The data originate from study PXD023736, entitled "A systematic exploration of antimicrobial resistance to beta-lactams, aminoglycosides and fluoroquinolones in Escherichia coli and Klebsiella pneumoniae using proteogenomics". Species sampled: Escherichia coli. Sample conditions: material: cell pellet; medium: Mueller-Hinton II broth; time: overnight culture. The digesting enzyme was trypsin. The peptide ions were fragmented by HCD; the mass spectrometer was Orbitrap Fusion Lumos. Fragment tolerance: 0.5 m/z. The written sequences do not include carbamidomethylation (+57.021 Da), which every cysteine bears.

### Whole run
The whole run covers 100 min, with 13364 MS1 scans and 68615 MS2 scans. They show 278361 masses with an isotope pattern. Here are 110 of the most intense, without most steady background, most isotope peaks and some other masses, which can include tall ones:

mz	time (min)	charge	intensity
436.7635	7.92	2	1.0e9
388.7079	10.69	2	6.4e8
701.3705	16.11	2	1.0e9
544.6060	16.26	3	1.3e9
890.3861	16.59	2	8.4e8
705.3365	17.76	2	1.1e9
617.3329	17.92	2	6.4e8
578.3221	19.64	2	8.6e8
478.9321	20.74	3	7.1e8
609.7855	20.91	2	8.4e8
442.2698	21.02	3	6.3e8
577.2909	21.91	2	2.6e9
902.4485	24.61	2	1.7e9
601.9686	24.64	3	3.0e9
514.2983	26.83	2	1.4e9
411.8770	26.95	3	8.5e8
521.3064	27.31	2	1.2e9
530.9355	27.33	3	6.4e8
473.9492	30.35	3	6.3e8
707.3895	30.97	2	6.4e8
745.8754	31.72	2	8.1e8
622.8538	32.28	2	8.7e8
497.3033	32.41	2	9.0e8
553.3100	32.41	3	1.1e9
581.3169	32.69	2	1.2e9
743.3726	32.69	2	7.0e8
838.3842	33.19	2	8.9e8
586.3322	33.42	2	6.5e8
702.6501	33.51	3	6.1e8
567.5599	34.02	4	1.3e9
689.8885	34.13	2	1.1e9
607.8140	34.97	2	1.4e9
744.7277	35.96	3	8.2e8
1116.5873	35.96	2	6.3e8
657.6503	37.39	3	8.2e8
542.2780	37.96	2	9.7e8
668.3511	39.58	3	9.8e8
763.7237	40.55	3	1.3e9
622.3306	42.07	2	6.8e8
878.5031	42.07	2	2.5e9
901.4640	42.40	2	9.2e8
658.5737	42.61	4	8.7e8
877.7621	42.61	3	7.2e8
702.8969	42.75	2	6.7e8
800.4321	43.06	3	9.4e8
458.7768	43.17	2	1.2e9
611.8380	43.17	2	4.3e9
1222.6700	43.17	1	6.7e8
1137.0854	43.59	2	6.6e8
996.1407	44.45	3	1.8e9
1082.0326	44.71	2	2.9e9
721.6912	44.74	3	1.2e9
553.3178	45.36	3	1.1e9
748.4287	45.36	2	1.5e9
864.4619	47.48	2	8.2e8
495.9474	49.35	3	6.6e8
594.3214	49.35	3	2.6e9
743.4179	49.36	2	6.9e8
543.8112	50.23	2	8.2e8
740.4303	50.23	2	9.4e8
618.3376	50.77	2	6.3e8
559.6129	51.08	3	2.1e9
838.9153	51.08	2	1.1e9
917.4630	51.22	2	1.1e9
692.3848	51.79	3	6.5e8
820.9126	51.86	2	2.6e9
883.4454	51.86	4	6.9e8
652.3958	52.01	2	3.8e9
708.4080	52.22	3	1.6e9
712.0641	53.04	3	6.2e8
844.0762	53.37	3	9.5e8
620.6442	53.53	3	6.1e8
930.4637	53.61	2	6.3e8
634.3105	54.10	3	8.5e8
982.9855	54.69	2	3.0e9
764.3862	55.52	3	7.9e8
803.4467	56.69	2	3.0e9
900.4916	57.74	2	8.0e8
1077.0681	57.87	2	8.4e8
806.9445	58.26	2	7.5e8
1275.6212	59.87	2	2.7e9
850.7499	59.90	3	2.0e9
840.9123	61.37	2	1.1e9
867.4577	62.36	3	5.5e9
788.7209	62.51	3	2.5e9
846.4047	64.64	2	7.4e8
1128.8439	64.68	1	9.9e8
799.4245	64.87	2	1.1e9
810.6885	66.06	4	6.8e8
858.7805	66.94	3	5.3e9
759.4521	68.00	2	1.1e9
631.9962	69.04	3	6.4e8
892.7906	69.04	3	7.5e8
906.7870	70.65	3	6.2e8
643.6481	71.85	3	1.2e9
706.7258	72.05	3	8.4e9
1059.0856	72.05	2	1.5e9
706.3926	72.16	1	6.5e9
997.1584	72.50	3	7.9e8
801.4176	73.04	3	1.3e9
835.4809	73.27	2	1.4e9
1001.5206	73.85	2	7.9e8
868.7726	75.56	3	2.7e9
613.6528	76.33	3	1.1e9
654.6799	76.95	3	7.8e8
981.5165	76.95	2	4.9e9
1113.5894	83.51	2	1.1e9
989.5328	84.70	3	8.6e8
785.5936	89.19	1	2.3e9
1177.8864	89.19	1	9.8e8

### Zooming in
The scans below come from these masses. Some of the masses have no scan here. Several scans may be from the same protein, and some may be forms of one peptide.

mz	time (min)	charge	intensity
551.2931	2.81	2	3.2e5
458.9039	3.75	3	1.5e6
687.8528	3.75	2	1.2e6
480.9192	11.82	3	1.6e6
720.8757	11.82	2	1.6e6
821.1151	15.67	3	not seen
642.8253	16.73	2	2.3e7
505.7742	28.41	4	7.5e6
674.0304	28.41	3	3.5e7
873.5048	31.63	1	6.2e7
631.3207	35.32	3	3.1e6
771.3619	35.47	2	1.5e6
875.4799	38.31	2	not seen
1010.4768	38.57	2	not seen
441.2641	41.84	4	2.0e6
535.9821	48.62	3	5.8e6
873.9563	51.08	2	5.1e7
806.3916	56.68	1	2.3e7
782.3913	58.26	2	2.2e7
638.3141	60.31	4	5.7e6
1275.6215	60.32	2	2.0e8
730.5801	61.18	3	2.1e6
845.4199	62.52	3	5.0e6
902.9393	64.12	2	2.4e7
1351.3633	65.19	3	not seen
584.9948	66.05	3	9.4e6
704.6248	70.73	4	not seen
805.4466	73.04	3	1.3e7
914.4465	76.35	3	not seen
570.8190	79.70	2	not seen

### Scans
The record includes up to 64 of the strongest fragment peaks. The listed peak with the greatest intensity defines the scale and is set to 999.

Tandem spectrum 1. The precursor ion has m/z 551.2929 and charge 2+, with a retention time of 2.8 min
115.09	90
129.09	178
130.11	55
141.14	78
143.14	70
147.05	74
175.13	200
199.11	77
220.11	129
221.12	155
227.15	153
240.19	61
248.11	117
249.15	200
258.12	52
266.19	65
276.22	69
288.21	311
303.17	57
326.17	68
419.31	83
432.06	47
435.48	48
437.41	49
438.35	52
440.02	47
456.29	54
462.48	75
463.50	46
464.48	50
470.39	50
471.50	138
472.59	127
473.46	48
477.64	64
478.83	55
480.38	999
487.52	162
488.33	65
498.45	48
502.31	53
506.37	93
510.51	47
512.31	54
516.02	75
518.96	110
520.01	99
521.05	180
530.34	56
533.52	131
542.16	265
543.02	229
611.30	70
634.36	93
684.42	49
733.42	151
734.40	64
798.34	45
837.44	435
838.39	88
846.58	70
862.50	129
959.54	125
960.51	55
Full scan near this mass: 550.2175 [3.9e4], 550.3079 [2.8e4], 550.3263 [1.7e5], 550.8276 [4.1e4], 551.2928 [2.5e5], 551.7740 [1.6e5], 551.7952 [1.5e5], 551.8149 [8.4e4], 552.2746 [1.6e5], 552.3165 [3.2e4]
Assignments:
* 147.05 = y1+
* 276.22 = y2+
* 506.37 = y4+
* 634.36 = y5+
* 733.42 = y6+
* 862.50 = y7+
* 959.54 = y8+
* 480.38 = y8++
* 143.14 = b2+
* 240.19 = b3+
* 129.09 = y1-H2O+
* 258.12 = y2-H2O+
* 471.50 = y8-H2O++
* 115.09 = a2+
* 542.16 = prec-H2O++
* 734.40 = y6+ isotope
* 960.51 = y8+ isotope
Rank 1: AAPEVKTEEK (almost certain, 99%)
Source protein: NAD(P) transhydrogenase subunit alpha (pntA, P07001)

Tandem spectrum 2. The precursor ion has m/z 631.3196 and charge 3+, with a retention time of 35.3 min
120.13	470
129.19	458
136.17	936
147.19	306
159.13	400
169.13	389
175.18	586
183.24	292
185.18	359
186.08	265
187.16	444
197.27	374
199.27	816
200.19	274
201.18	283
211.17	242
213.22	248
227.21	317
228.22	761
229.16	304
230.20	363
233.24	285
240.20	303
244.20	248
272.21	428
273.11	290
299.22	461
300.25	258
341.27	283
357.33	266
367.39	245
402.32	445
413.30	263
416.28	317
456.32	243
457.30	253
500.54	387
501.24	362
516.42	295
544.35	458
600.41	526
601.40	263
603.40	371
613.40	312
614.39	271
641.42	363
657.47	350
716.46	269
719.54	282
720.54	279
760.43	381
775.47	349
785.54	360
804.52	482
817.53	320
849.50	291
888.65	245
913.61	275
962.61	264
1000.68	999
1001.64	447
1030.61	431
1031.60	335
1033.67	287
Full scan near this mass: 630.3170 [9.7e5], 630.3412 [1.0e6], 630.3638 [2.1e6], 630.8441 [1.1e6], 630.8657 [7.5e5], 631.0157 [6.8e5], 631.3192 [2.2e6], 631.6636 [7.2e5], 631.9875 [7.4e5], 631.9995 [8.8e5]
Assignments:
* 175.18 = y1+
* 416.28 = y3+
* 657.47 = y5+
* 785.54 = y6+
* 913.61 = y7+
* 457.30 = y7++
* 1000.68 = y8+
* 501.24 = y8++
* 228.22 = b2+
* 413.30 = b4+
* 211.17 = b2-NH3+
* 544.35 = y4+ or b5+
* 136.17 = Y immonium
* 1001.64 = y8+ isotope
Rank 1: VQNAMYNASQQLQQIR (almost certain, 99%)
Source protein: Mechanosensitive channel MscK (mscK, P77338)

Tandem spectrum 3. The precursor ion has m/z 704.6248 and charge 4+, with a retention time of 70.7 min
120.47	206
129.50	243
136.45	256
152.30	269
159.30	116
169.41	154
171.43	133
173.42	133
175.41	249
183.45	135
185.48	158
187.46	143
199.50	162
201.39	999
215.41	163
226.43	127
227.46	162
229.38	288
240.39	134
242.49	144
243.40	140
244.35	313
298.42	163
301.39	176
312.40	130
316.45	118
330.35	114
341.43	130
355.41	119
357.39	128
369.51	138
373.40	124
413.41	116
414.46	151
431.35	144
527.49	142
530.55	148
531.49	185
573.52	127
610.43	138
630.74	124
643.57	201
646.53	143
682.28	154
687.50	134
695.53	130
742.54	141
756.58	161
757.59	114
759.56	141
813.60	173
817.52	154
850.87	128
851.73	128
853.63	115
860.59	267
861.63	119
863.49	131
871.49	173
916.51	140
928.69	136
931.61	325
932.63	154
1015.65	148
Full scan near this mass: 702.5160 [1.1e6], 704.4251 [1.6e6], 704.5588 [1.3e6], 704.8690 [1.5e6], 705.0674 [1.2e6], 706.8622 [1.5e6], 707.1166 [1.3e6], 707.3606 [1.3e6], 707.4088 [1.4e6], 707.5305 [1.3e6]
Assignments:
* 175.41 = y1+
* 531.49 = y4+
* 646.53 = y5+
* 759.56 = y6+
* 860.59 = y7+
* 931.61 = y8+
* 229.38 = b2+
* 871.49 = b8+
* 742.54 = y6-NH3+
* 853.63 = b8-H2O+
* 201.39 = a2+
* 573.52 = y10++ or y15+++
* 861.63 = y7+ isotope
* 932.63 = y8+ isotope
Rank 1: DLSAQDKLVQQDLTDTLATLDKIDR (almost certain, 99%)
Source protein: Mechanosensitive channel MscK (mscK, P77338)

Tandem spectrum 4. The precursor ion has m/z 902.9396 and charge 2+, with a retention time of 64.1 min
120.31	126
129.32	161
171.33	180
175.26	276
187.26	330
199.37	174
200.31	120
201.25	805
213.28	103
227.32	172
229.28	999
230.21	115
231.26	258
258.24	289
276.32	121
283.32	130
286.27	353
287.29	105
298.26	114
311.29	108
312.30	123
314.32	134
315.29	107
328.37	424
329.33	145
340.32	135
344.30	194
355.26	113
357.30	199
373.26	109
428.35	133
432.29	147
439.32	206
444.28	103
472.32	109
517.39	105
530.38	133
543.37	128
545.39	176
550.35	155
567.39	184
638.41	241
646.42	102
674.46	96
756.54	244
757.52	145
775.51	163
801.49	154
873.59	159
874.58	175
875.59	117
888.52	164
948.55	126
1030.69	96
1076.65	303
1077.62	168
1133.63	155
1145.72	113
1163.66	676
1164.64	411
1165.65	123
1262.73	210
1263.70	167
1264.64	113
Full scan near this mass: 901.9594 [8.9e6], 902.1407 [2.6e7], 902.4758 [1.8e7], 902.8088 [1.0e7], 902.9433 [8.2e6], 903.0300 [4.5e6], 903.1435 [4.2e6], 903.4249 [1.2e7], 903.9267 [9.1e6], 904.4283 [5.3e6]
Assignments:
* 175.26 = y1+
* 432.29 = y3+
* 545.39 = y4+
* 674.46 = y5+
* 775.51 = y6+
* 888.52 = y7+
* 1076.65 = y9+
* 1163.66 = y10+
* 1262.73 = y11+
* 874.58 = y16++
* 187.26 = b2+
* 286.27 = b3+
* 357.30 = b4+
* 472.32 = b5+
* 543.37 = b6+
* 1030.69 = b11+
* 258.24 = a3+
* 444.28 = a5+
* 1077.62 = y9+ isotope
* 1164.64 = y10+ isotope
* 1263.70 = y11+ isotope
Rank 1: GEVADAVSGMLTELQER (almost certain, 99%)
Source protein: Tryptophan--tRNA ligase (trpS, P00954)

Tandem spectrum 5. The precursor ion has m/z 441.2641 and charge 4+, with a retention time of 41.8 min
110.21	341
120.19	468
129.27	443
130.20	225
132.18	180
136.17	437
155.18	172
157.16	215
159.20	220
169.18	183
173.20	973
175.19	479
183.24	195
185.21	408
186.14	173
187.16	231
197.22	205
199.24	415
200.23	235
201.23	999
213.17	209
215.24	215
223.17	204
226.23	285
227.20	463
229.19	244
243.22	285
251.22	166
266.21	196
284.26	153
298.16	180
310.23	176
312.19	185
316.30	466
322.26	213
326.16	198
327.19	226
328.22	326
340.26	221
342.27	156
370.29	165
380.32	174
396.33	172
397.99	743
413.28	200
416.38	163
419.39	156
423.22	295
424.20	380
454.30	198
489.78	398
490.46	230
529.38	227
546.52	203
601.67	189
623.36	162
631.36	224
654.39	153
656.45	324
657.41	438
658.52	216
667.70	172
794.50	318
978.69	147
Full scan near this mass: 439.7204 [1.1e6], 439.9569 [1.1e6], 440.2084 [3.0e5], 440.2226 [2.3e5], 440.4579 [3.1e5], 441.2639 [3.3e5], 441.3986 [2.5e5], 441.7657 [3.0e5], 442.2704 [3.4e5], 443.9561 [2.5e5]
Assignments:
* 175.19 = y1+
* 416.38 = y3+
* 529.38 = y4+
* 657.41 = y5+
* 397.99 = y6++
* 454.30 = y7++
* 978.69 = y8+
* 489.78 = y8++
* 546.52 = y9++
* 667.70 = y11++
* 201.23 = b2+
* 316.30 = b3+
* 157.16 = y1-H2O+
* 183.24 = b2-H2O+
* 298.16 = b3-H2O+
* 654.39 = b6-NH3+
* 419.39 = b8-H2O++
* 173.20 = a2+
* 794.50 = y6+ or b14++
* 110.21 = H immonium
* 658.52 = y5+ isotope
Rank 1: SLDINQIALHQLIKR (almost certain, 99%)
Source protein: Nucleoid-associated protein YejK (yejK, Q8XE68)

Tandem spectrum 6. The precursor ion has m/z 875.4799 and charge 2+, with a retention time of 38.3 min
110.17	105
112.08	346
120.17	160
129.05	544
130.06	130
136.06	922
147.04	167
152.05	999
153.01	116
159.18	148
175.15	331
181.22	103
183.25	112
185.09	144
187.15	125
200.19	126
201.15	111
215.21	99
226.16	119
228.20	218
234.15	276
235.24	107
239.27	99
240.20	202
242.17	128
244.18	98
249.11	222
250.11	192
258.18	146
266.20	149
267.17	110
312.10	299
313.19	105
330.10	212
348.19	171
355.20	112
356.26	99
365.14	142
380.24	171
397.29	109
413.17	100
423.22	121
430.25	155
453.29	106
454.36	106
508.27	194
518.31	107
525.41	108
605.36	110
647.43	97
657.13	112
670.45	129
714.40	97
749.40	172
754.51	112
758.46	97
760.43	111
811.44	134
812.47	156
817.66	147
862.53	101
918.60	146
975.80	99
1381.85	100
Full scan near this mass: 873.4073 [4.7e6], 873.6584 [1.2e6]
Assignments:
* 147.04 = y1+
* 234.15 = y2+
* 348.19 = y3+
* 518.31 = y5+
* 647.43 = y6+
* 754.51 = y13++
* 380.24 = b3+
* 508.27 = b4+
* 749.40 = b6+
* 862.53 = b7+
* 129.05 = y1-H2O+
* 430.25 = y4-NH3+
* 215.21 = a2+
* 110.17 = H immonium
Rank 1: LEHQLQLLQEAVNSK (almost certain, 99%)
Source protein: Mechanosensitive channel MscK (mscK, P77338)

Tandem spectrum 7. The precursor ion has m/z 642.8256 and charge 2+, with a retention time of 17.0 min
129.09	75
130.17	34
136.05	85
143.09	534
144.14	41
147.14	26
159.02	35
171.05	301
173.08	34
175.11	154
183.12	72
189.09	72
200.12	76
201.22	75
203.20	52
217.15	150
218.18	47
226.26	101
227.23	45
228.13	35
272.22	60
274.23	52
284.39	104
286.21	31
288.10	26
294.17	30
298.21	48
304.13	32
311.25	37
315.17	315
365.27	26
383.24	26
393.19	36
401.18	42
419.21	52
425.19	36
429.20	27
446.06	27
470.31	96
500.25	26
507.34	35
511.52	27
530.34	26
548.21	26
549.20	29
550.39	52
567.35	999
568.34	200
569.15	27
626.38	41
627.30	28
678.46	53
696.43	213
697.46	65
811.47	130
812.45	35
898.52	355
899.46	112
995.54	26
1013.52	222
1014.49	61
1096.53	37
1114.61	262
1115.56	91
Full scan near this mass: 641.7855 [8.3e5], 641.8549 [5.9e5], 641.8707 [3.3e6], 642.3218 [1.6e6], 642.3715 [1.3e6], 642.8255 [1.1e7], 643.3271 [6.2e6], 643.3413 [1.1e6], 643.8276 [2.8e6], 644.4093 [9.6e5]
Assignments:
* 175.11 = y1+
* 274.23 = y2+
* 470.31 = y4+
* 567.35 = y5+
* 696.43 = y6+
* 811.47 = y7+
* 898.52 = y8+
* 1013.52 = y9+
* 507.34 = y9++
* 1114.61 = y10+
* 171.05 = b2+
* 272.22 = b3+
* 550.39 = y5-NH3+
* 678.46 = y6-H2O+
* 995.54 = y9-H2O+
* 1096.53 = y10-H2O+
* 143.09 = a2+
* 568.34 = y5+ isotope
* 697.46 = y6+ isotope
* 812.45 = y7+ isotope
* 899.46 = y8+ isotope
* 1014.49 = y9+ isotope
* 1115.56 = y10+ isotope
Rank 1: AVTDSDEPPVVR (almost certain, 99%)
Source protein: Tryptophan--tRNA ligase (trpS, P00954)

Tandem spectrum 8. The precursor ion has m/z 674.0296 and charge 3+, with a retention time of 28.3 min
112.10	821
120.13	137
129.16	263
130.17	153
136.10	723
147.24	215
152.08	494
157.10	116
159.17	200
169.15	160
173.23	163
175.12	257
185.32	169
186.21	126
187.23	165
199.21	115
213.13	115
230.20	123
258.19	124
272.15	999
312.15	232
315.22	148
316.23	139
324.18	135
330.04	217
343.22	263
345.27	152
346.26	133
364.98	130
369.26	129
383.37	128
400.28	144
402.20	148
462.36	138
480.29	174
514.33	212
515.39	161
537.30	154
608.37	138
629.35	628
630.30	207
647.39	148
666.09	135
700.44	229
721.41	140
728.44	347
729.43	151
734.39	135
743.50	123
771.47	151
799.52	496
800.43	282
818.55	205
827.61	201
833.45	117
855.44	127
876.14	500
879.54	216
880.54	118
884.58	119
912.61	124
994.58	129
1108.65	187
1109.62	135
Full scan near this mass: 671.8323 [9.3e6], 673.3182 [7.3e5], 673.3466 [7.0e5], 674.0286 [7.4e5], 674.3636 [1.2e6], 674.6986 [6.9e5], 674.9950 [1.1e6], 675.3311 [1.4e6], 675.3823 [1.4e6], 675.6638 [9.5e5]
Assignments:
* 147.24 = y1+
* 343.22 = y3+
* 480.29 = y4+
* 608.37 = y5+
* 721.41 = y6+
* 879.54 = y8+
* 994.58 = y9+
* 1108.65 = y10+
* 136.10 = b2++
* 402.20 = b3+
* 258.19 = b4++
* 629.35 = b5+
* 315.22 = b5++
* 728.44 = b6+
* 364.98 = b6++
* 799.52 = b7+
* 400.28 = b7++
* 912.61 = b8+
* 462.36 = y4-H2O+
* 700.44 = a6+
* 884.58 = a8+
* 129.16 = a1+ or y1-H2O+
* 630.30 = b5+ isotope
* 729.43 = b6+ isotope
* 800.43 = b7+ isotope
* 880.54 = y8+ isotope
* 1109.62 = y10+ isotope
Rank 1: RNMINVALNN(deam)GTLQHPVK (highly likely, 85%) or another sequence or form (less likely, 15%)
Source protein: Small ribosomal subunit protein uS5 (rpsE, P0A7W3)

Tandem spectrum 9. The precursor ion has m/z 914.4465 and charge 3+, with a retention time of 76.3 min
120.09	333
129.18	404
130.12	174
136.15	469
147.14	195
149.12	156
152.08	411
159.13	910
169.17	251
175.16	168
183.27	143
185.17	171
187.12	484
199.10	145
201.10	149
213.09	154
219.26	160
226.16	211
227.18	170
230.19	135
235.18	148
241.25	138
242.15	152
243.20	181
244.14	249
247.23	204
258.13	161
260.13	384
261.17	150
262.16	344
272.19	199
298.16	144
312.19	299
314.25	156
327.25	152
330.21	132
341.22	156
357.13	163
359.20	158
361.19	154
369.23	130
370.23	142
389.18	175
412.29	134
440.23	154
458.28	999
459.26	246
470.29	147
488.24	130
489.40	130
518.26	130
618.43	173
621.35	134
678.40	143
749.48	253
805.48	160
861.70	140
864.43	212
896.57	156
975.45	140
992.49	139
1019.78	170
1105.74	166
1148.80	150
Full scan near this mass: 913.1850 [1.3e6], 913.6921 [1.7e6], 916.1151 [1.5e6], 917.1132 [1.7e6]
Assignments:
* 147.14 = y1+
* 262.16 = y2+
* 361.19 = y3+
* 458.28 = y4+
* 621.35 = y5+
* 678.40 = y6+
* 749.48 = y7+
* 864.43 = y8+
* 992.49 = y9+
* 861.70 = y15++
* 1019.78 = y18++
* 1148.80 = y20++
* 187.12 = b2+
* 805.48 = b7+
* 129.18 = y1-H2O+
* 244.14 = y2-H2O+
* 440.23 = y4-H2O+
* 975.45 = y9-NH3+
* 159.13 = a2+
* 120.09 = F immonium
* 136.15 = Y immonium
* 459.26 = y4+ isotope
Rank 1: SVMQEETQSFLDKLIQDAGYPVDK (almost certain, 99%)
Source protein: Universal stress protein C (uspC, Q8X560)

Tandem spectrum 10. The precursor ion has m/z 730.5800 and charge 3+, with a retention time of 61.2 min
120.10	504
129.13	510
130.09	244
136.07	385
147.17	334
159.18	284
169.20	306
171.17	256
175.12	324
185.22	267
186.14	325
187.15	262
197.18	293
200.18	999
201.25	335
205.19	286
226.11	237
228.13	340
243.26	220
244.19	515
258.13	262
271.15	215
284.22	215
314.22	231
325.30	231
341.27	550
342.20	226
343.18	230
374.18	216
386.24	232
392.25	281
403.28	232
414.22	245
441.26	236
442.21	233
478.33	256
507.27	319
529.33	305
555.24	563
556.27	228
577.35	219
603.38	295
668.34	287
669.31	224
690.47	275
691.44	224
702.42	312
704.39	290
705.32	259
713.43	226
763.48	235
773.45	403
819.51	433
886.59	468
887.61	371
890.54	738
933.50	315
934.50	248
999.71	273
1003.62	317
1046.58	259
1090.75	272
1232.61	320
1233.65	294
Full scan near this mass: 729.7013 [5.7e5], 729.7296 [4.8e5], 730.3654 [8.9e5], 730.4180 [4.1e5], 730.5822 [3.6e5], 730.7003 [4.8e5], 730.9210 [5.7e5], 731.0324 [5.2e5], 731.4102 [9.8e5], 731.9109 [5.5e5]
Assignments: none
Rank 1: unknown

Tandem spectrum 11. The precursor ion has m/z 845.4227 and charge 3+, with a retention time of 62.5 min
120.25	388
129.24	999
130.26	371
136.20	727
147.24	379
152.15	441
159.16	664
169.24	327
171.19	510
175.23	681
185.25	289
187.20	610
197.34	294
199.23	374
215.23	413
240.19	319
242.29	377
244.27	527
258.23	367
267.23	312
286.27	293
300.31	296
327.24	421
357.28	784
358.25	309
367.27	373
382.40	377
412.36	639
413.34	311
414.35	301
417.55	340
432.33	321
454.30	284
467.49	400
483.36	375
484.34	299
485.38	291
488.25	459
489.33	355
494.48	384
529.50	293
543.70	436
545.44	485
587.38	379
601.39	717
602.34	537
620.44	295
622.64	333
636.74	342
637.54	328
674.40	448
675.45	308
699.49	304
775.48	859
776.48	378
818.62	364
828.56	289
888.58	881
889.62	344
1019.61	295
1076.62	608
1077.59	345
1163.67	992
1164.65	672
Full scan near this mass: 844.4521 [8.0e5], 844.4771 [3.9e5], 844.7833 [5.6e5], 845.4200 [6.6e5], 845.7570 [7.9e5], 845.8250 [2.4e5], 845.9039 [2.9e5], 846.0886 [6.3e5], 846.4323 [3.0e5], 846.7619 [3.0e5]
Compared with scan 4, this peptide measures about 729.38 Da heavier. Recurring here: that scan's y1+, y3+, y4+, y5+, y6+, y7+, y9+ and y10+.
Assignments:
* 175.23 = y1+
* 432.33 = y3+
* 545.44 = y4+
* 674.40 = y5+
* 775.48 = y6+
* 888.58 = y7+
* 1019.61 = y8+
* 1076.62 = y9+
* 1163.67 = y10+
* 601.39 = b11++
* 636.74 = b12++
* 286.27 = y2-H2O+
* 267.23 = a2+
* 136.20 = Y immonium
* 776.48 = y6+ isotope
* 889.62 = y7+ isotope
* 1077.59 = y9+ isotope
* 1164.65 = y10+ isotope
Rank 1: MYGHLKGEVADAVSGMLTELQER (highly likely, 90%)
Source protein: Tryptophan--tRNA ligase (trpS, P00954)

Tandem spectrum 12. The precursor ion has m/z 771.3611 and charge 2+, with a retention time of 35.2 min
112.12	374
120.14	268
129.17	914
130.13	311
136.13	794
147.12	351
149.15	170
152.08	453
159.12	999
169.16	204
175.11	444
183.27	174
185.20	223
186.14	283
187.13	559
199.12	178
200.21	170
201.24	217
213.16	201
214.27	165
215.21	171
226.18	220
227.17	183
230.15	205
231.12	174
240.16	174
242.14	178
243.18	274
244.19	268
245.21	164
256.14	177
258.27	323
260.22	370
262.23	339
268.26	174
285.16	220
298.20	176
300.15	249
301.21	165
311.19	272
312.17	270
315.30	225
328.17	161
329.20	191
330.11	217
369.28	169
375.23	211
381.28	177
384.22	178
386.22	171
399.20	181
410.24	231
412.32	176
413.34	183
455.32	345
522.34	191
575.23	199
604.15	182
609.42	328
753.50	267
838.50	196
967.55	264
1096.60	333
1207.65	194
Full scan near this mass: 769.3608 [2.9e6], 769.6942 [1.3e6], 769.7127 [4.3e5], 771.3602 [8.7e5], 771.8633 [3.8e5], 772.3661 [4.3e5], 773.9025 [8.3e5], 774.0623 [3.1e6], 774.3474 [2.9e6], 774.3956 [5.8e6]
Against scan 9, the neutral mass is about 1199.61 Da lighter. Shared peaks include scan 9's b2+, y1+ and y2+.
Assignments:
* 147.12 = y1+
* 262.23 = y2+
* 375.23 = y3+
* 522.34 = y4+
* 609.42 = y5+
* 369.28 = y6++
* 838.50 = y7+
* 967.55 = y8+
* 1096.60 = y9+
* 187.13 = b2+
* 575.23 = b5+
* 129.17 = y1-H2O+
* 1207.65 = y10-NH3+
* 169.16 = b2-H2O+
* 300.15 = b3-H2O+
* 159.12 = a2+
* 120.14 = F immonium
Rank 1: SVMQEETQSFLDK (almost certain, 99%)
Source protein: Universal stress protein C (uspC, Q8X560)

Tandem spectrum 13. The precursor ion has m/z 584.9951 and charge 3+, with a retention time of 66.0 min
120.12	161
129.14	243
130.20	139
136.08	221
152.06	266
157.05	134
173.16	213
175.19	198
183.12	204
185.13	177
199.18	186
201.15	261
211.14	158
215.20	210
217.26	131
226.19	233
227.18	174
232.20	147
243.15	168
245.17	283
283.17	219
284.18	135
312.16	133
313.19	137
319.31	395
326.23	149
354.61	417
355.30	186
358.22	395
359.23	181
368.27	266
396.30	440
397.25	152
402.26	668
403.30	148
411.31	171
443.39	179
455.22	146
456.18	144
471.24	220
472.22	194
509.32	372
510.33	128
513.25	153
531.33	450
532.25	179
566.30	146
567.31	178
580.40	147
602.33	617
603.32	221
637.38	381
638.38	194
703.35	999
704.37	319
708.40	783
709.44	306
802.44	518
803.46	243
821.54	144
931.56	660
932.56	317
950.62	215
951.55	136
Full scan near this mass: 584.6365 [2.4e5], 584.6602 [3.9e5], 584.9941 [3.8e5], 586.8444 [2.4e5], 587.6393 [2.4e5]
Assignments:
* 703.35 = y12++
* 931.56 = b8+
* 129.14 = y1-H2O+
* 243.15 = y2-NH3+
* 120.12 = a1+
* 355.30 = y3-H2O+ or y9+++
* 932.56 = b8+ isotope
Rank 1: M(ox)SLDINQIALHQLIK (about even, 40%) or another sequence or form (about even, 60%)
Source protein: Nucleoid-associated protein YejK (yejK, Q8XE68), if the peptide is right

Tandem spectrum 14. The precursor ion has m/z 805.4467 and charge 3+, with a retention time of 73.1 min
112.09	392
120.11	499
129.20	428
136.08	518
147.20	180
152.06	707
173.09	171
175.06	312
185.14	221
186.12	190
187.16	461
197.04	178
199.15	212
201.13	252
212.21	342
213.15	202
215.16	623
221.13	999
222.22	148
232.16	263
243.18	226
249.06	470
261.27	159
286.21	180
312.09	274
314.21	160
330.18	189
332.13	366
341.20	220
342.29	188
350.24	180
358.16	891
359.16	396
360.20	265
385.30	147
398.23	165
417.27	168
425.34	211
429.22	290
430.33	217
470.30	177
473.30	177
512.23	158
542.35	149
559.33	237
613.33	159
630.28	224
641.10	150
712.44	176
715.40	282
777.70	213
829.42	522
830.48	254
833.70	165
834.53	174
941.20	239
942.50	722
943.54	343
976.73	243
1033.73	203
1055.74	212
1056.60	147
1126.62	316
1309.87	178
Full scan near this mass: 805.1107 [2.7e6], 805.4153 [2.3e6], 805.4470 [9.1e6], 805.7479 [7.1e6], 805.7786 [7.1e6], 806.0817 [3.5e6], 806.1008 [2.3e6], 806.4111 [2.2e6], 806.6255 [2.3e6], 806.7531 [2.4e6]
Assignments:
* 147.20 = y1+
* 261.27 = y2+
* 358.16 = y3+
* 429.22 = y4+
* 215.16 = y4++
* 542.35 = y5+
* 1126.62 = y10+
* 777.70 = y14++
* 249.06 = b2+
* 350.24 = b3+
* 129.20 = y1-H2O+
* 243.18 = y2-H2O+
* 341.20 = y3-NH3+
* 332.13 = b3-H2O+
* 630.28 = b6-H2O+
* 221.13 = a2+
* 120.11 = F immonium
Rank 1: TFTIANVIADLQRPTMVLAPNK picked at isotope +1 (less likely, 35%) or TFTIANVIADLQ(deam)RPTMVLAPNK (less likely, 30%) or TFTIAN(deam)VIADLQRPTMVLAPNK (less likely, 15%) or another sequence or form (less likely, 20%)
Source protein: UvrABC system protein B (uvrB, P0A8F9)

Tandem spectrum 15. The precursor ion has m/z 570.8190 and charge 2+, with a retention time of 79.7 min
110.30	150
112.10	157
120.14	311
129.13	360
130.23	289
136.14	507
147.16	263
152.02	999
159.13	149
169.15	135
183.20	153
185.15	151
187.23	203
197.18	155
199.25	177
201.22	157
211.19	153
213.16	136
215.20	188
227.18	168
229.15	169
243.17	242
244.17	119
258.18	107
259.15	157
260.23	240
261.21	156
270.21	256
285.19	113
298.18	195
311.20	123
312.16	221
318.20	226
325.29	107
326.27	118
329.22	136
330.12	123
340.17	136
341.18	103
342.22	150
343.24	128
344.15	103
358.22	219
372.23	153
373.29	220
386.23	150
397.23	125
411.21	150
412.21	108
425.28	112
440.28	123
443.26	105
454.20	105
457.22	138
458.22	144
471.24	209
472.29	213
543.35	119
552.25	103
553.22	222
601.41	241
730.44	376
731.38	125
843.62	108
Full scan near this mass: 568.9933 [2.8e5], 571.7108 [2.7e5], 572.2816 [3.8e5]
Assignments:
* 147.16 = y1+
* 260.23 = y2+
* 373.29 = y3+
* 472.29 = y4+
* 601.41 = y5+
* 730.44 = y6+
* 843.62 = y7+
* 112.10 = b1+
* 298.18 = b2+
* 411.21 = b3+
* 129.13 = y1-H2O+
* 243.17 = y2-NH3+
* 270.21 = a2+
* 159.13 = W immonium
* 731.38 = y6+ isotope
Rank 1: (pyro)-QWLEEVLLK (almost certain, 99%)
Source protein: Trp operon repressor (trpR, P0A882)

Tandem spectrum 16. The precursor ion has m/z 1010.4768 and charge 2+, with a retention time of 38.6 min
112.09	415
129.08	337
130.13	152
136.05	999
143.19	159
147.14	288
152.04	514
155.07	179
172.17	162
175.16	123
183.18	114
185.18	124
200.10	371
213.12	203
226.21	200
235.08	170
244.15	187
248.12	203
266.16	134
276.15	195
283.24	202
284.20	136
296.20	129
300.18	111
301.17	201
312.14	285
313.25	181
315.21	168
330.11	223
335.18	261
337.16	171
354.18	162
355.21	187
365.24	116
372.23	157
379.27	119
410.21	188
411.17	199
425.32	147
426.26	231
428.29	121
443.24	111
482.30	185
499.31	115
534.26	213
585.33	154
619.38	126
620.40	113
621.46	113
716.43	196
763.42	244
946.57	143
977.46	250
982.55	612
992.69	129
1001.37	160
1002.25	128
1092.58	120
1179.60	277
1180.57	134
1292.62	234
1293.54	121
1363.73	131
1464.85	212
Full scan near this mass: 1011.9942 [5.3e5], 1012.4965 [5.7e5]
Assignments:
* 175.16 = y1+
* 276.15 = y2+
* 534.26 = y4+
* 763.42 = y6+
* 977.46 = y8+
* 1092.58 = y9+
* 1179.60 = y10+
* 1292.62 = y11+
* 1363.73 = y12+
* 946.57 = y18++
* 200.10 = b2+
* 301.17 = b3+
* 372.23 = b4+
* 443.24 = b5+
* 183.18 = b2-NH3+
* 283.24 = b3-H2O+
* 354.18 = b4-H2O+
* 355.21 = b4-NH3+
* 425.32 = b5-H2O+
* 426.26 = b5-NH3+
* 172.17 = a2+
* 1001.37 = prec-H2O++
* 1180.57 = y10+ isotope
* 1293.54 = y11+ isotope
Rank 1: QATAALTALSDVDNDEETR (almost certain, 99%)
Source protein: Mechanosensitive channel MscK (mscK, P77338)

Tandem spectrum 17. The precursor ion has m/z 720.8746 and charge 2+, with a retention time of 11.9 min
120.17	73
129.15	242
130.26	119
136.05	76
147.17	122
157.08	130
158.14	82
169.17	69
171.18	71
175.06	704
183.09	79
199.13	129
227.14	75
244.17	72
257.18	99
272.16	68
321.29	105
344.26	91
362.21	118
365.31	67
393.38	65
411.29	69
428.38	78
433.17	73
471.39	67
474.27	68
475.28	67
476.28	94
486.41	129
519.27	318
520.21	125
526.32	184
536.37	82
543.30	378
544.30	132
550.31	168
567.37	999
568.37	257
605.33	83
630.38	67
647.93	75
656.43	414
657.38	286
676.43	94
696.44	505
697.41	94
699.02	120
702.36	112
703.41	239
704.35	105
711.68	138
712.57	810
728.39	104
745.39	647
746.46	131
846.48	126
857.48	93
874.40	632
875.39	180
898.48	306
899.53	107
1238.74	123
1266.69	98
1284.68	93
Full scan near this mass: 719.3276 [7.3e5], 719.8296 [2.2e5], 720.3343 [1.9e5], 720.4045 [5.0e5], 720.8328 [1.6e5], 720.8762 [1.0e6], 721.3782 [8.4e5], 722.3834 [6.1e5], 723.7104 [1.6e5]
Compared with scan 7, the neutral mass is about 156.10 Da heavier. Recurring here: scan 7's y1+, y5+, y6+ and y8+. Moved by the same mass: that scan's b3+ to 428.38 (b4+ here).
Assignments:
* 175.06 = y1+
* 567.37 = y5+
* 696.44 = y6+
* 898.48 = y8+
* 1284.68 = y12+
* 428.38 = b4+
* 543.30 = b5+
* 630.38 = b6+
* 745.39 = b7+
* 874.40 = b8+
* 486.41 = b9++
* 1266.69 = b12+
* 157.08 = y1-H2O+
* 257.18 = y2-NH3+
* 550.31 = y5-NH3+
* 411.29 = b4-NH3+
* 526.32 = b5-NH3+
* 728.39 = b7-NH3+
* 129.15 = a1+
* 711.68 = prec-H2O++
* 544.30 = b5+ isotope
* 568.37 = y5+ isotope
* 697.41 = y6+ isotope
* 746.46 = b7+ isotope
* 875.39 = b8+ isotope
* 899.53 = y8+ isotope
Rank 1: RAVTDSDEPPVVR (almost certain, 99%)
Source protein: Tryptophan--tRNA ligase (trpS, P00954)

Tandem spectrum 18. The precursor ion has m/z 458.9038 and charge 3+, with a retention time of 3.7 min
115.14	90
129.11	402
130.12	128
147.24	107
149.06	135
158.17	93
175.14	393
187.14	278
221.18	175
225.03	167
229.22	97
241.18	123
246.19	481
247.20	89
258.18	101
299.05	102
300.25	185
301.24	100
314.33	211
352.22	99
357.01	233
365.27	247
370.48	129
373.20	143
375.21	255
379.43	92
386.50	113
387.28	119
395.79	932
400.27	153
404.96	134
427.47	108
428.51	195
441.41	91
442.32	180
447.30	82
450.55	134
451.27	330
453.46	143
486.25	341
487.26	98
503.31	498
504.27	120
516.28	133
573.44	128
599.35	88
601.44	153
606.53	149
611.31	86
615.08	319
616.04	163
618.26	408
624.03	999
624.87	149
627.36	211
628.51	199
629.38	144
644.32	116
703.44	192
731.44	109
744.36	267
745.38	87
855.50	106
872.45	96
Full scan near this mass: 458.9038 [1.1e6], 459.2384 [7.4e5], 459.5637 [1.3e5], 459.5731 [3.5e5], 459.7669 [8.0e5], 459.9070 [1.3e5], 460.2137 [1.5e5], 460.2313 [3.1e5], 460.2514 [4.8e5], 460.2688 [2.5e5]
Assignments:
* 175.14 = y1+
* 246.19 = y2+
* 375.21 = y3+
* 503.31 = y4+
* 618.26 = y5+
* 731.44 = y6+
* 573.44 = y9++
* 624.03 = y10++
* 258.18 = b4++
* 644.32 = b5+
* 379.43 = b6++
* 872.45 = b7+
* 486.25 = y4-NH3+ or y8-H2O++
* 504.27 = y4+ isotope
Rank 1: KTREELDQEAR (almost certain, 99%)
Source protein: Der GTPase-activating protein YihI (yihI, P0A8H6)

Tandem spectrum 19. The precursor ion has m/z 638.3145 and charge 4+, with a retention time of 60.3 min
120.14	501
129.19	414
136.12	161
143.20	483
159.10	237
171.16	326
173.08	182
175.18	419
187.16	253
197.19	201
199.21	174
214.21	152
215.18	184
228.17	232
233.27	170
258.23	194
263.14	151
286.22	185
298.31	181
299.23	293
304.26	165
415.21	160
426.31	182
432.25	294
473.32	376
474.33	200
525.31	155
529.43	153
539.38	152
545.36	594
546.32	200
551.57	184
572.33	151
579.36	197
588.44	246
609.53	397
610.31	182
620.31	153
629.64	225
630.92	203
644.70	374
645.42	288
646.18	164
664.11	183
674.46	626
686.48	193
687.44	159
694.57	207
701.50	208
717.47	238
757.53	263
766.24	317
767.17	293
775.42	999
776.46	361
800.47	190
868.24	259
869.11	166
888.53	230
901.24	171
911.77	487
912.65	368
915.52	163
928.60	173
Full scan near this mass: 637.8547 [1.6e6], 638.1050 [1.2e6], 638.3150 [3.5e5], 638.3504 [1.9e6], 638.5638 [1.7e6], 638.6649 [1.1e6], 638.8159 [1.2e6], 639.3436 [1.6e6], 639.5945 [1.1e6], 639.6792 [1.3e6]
Relative to scan 11, this peptide measures about 15.98 Da heavier. Recurring here: scan 11's y1+, y3+, y4+, y5+, y6+ and y7+. Moved by the same mass, divided by the ion's charge: that scan's b11++ to 609.53, b12++ to 644.70.
Assignments:
* 175.18 = y1+
* 304.26 = y2+
* 432.25 = y3+
* 545.36 = y4+
* 674.46 = y5+
* 775.42 = y6+
* 888.53 = y7+
* 609.53 = b11++
* 644.70 = b12++
* 694.57 = b13++
* 766.24 = b15++
* 286.22 = y2-H2O+
* 415.21 = y3-NH3+
* 120.14 = a1+
* 757.53 = b15-H2O++ or y6-H2O+
* 136.12 = Y immonium
* 546.32 = y4+ isotope
* 776.46 = y6+ isotope
Rank 1: M(ox)YGHLKGEVADAVSGMLTELQER (highly likely, 95%)
Source protein: Tryptophan--tRNA ligase (trpS, P00954)

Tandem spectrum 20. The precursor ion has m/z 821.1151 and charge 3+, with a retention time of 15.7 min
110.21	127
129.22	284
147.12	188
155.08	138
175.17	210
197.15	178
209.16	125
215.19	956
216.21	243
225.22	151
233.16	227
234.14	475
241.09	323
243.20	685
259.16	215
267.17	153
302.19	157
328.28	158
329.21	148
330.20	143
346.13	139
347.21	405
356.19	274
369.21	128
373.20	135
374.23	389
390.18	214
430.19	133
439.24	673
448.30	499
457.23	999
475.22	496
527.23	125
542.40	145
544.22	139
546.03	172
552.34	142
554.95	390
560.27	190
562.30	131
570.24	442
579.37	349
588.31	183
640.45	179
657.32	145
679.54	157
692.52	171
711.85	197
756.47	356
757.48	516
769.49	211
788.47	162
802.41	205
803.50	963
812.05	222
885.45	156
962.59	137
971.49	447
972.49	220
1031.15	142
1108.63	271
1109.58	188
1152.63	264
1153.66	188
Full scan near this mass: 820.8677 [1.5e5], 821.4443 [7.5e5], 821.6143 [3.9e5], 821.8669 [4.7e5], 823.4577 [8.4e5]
Assignments:
* 175.17 = y1+
* 457.23 = y8++
* 448.30 = y12+++
* 802.41 = y14++
* 373.20 = b3+
* 430.19 = b4+
* 544.22 = b5+
* 657.32 = b6+
* 560.27 = b10++
* 369.21 = y3-H2O+
* 241.09 = b2-NH3+
* 356.19 = b3-NH3+
* 527.23 = b5-NH3+
Rank 1: EKDGNITVDFDDVVIRGVTVIR picked at isotope +1 (about even, 55%) or another sequence or form (about even, 45%)
Source protein: NAD(P) transhydrogenase subunit alpha (pntA, P07001), if the peptide is right

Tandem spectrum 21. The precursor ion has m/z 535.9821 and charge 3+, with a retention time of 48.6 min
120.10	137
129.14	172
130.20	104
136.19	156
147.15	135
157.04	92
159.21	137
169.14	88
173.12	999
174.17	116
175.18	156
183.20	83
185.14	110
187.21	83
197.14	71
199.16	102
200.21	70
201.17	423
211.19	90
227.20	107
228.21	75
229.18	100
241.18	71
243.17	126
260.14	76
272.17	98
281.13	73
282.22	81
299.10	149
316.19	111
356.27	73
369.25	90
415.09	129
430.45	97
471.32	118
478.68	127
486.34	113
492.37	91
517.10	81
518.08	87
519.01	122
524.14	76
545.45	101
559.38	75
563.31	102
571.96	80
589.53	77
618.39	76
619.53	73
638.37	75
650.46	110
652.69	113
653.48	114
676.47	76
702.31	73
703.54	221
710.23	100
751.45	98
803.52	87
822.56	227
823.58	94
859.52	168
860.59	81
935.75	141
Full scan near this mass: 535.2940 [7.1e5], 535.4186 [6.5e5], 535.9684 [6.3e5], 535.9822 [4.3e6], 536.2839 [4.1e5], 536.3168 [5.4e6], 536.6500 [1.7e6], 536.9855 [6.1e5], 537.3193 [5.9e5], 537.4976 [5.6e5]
Against scan 5, this peptide measures about 156.10 Da lighter. Shared peaks include that scan's b2+ and b3+. Moved by the same mass, divided by the ion's charge: that scan's y3+ to 260.14 (y2+ here), y8+ to 822.56 (y7+ here), y11++ to 589.53 (y10++ here).
Assignments:
* 147.15 = y1+
* 260.14 = y2+
* 187.21 = y3++
* 638.37 = y5+
* 751.45 = y6+
* 822.56 = y7+
* 935.75 = y8+
* 589.53 = y10++
* 703.54 = y12++
* 201.17 = b2+
* 316.19 = b3+
* 129.14 = y1-H2O+
* 243.17 = y2-NH3+
* 356.27 = y3-NH3+
* 173.12 = a2+
* 823.58 = y7+ isotope
Rank 1: SLDINQIALHQLIK (almost certain, 99%)
Source protein: Nucleoid-associated protein YejK (yejK, Q8XE68)

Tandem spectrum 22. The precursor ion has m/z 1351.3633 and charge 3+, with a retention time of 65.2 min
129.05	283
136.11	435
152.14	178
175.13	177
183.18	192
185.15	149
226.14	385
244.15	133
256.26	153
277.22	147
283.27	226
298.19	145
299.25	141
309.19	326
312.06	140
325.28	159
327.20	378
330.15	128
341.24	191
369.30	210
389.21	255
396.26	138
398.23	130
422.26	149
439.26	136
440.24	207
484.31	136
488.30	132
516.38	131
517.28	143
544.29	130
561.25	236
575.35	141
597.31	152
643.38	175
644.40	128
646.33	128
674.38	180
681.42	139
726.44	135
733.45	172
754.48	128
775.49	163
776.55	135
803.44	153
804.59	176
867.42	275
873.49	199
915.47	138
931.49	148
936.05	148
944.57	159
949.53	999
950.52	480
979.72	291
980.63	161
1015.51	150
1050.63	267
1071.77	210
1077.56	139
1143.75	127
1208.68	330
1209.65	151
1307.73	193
Assignments:
* 389.21 = y3+
* 681.42 = y5+
* 398.23 = y6++
* 949.53 = y8+
* 1050.63 = y9+
* 1208.68 = y11+
* 1307.73 = y12+
* 298.19 = b3+
* 369.30 = b4+
* 597.31 = b6+
* 867.42 = b8+
* 1077.56 = b10+
* 979.72 = b17++
* 1071.77 = b19++
* 931.49 = y8-H2O+
* 183.18 = a2+
* 341.24 = a4+ or y5++
* 136.11 = Y immonium
* 950.52 = y8+ isotope
* 1209.65 = y11+ isotope
Rank 1: LPSALDNRPLKFEEFEALAPQTIYVSATPGNYELEK picked at isotope +1 (highly likely, 85%) or another sequence or form (less likely, 15%)
Source protein: UvrABC system protein B (uvrB, P0A8F9)

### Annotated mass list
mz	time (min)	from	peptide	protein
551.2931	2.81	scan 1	AAPEVKTEEK	pntA
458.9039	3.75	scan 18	KTREELDQEAR	yihI
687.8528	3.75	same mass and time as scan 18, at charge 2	KTREELDQEAR	yihI
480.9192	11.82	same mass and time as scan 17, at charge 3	RAVTDSDEPPVVR	trpS
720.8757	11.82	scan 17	RAVTDSDEPPVVR	trpS
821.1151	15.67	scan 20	EKDGNITVDFDDVVIRGVTVIR picked at isotope +1 (uncertain)	pntA, if the peptide is right
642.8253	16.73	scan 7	AVTDSDEPPVVR	trpS
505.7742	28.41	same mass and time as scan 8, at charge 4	RNMINVALNN(deam)GTLQHPVK	rpsE
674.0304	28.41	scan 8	RNMINVALNN(deam)GTLQHPVK	rpsE
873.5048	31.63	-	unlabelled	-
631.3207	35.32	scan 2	VQNAMYNASQQLQQIR	mscK
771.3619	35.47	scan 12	SVMQEETQSFLDK	uspC
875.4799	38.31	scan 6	LEHQLQLLQEAVNSK	mscK
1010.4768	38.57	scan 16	QATAALTALSDVDNDEETR	mscK
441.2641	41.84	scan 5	SLDINQIALHQLIKR	yejK
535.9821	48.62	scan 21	SLDINQIALHQLIK	yejK
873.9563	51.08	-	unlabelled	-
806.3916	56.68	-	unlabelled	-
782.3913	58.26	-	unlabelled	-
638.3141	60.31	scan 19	M(ox)YGHLKGEVADAVSGMLTELQER	trpS
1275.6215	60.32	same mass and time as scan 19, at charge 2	M(ox)YGHLKGEVADAVSGMLTELQER	trpS
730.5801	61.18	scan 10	unlabelled	-
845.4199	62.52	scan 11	MYGHLKGEVADAVSGMLTELQER	trpS
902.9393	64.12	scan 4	GEVADAVSGMLTELQER	trpS
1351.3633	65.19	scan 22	LPSALDNRPLKFEEFEALAPQTIYVSATPGNYELEK picked at isotope +1	uvrB
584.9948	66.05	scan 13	M(ox)SLDINQIALHQLIK (only a guess)	yejK, if the peptide is right
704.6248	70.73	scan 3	DLSAQDKLVQQDLTDTLATLDKIDR	mscK
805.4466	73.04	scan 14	TFTIANVIADLQRPTMVLAPNK picked at isotope +1 (modification uncertain)	uvrB
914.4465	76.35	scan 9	SVMQEETQSFLDKLIQDAGYPVDK	uspC
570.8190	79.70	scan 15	(pyro)-QWLEEVLLK	trpR

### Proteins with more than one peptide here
- Scans 2, 3, 6 and 16: 4 peptides of Mechanosensitive channel MscK (mscK, P77338). These scans cover residues 59-83, 104-122, 168-183 and 246-260 of its 1120 residues.
- Scans 4, 7, 11, 17 and 19: 4 peptides of Tryptophan--tRNA ligase (trpS, P00954). These scans cover residues 222-234 and 269-291 of its 334 residues.
- Scans 5 and 21: 2 peptides of Nucleoid-associated protein YejK (yejK, Q8XE68). These scans cover residues 2-16 of its 335 residues. Scan 13 may belong here too.
- Scans 9 and 12: 2 peptides of Universal stress protein C (uspC, Q8X560). These scans cover residues 59-82 of its 142 residues.
- Scans 14 and 22: 2 peptides of UvrABC system protein B (uvrB, P0A8F9). These scans cover residues 46-67 and 368-403 of its 673 residues.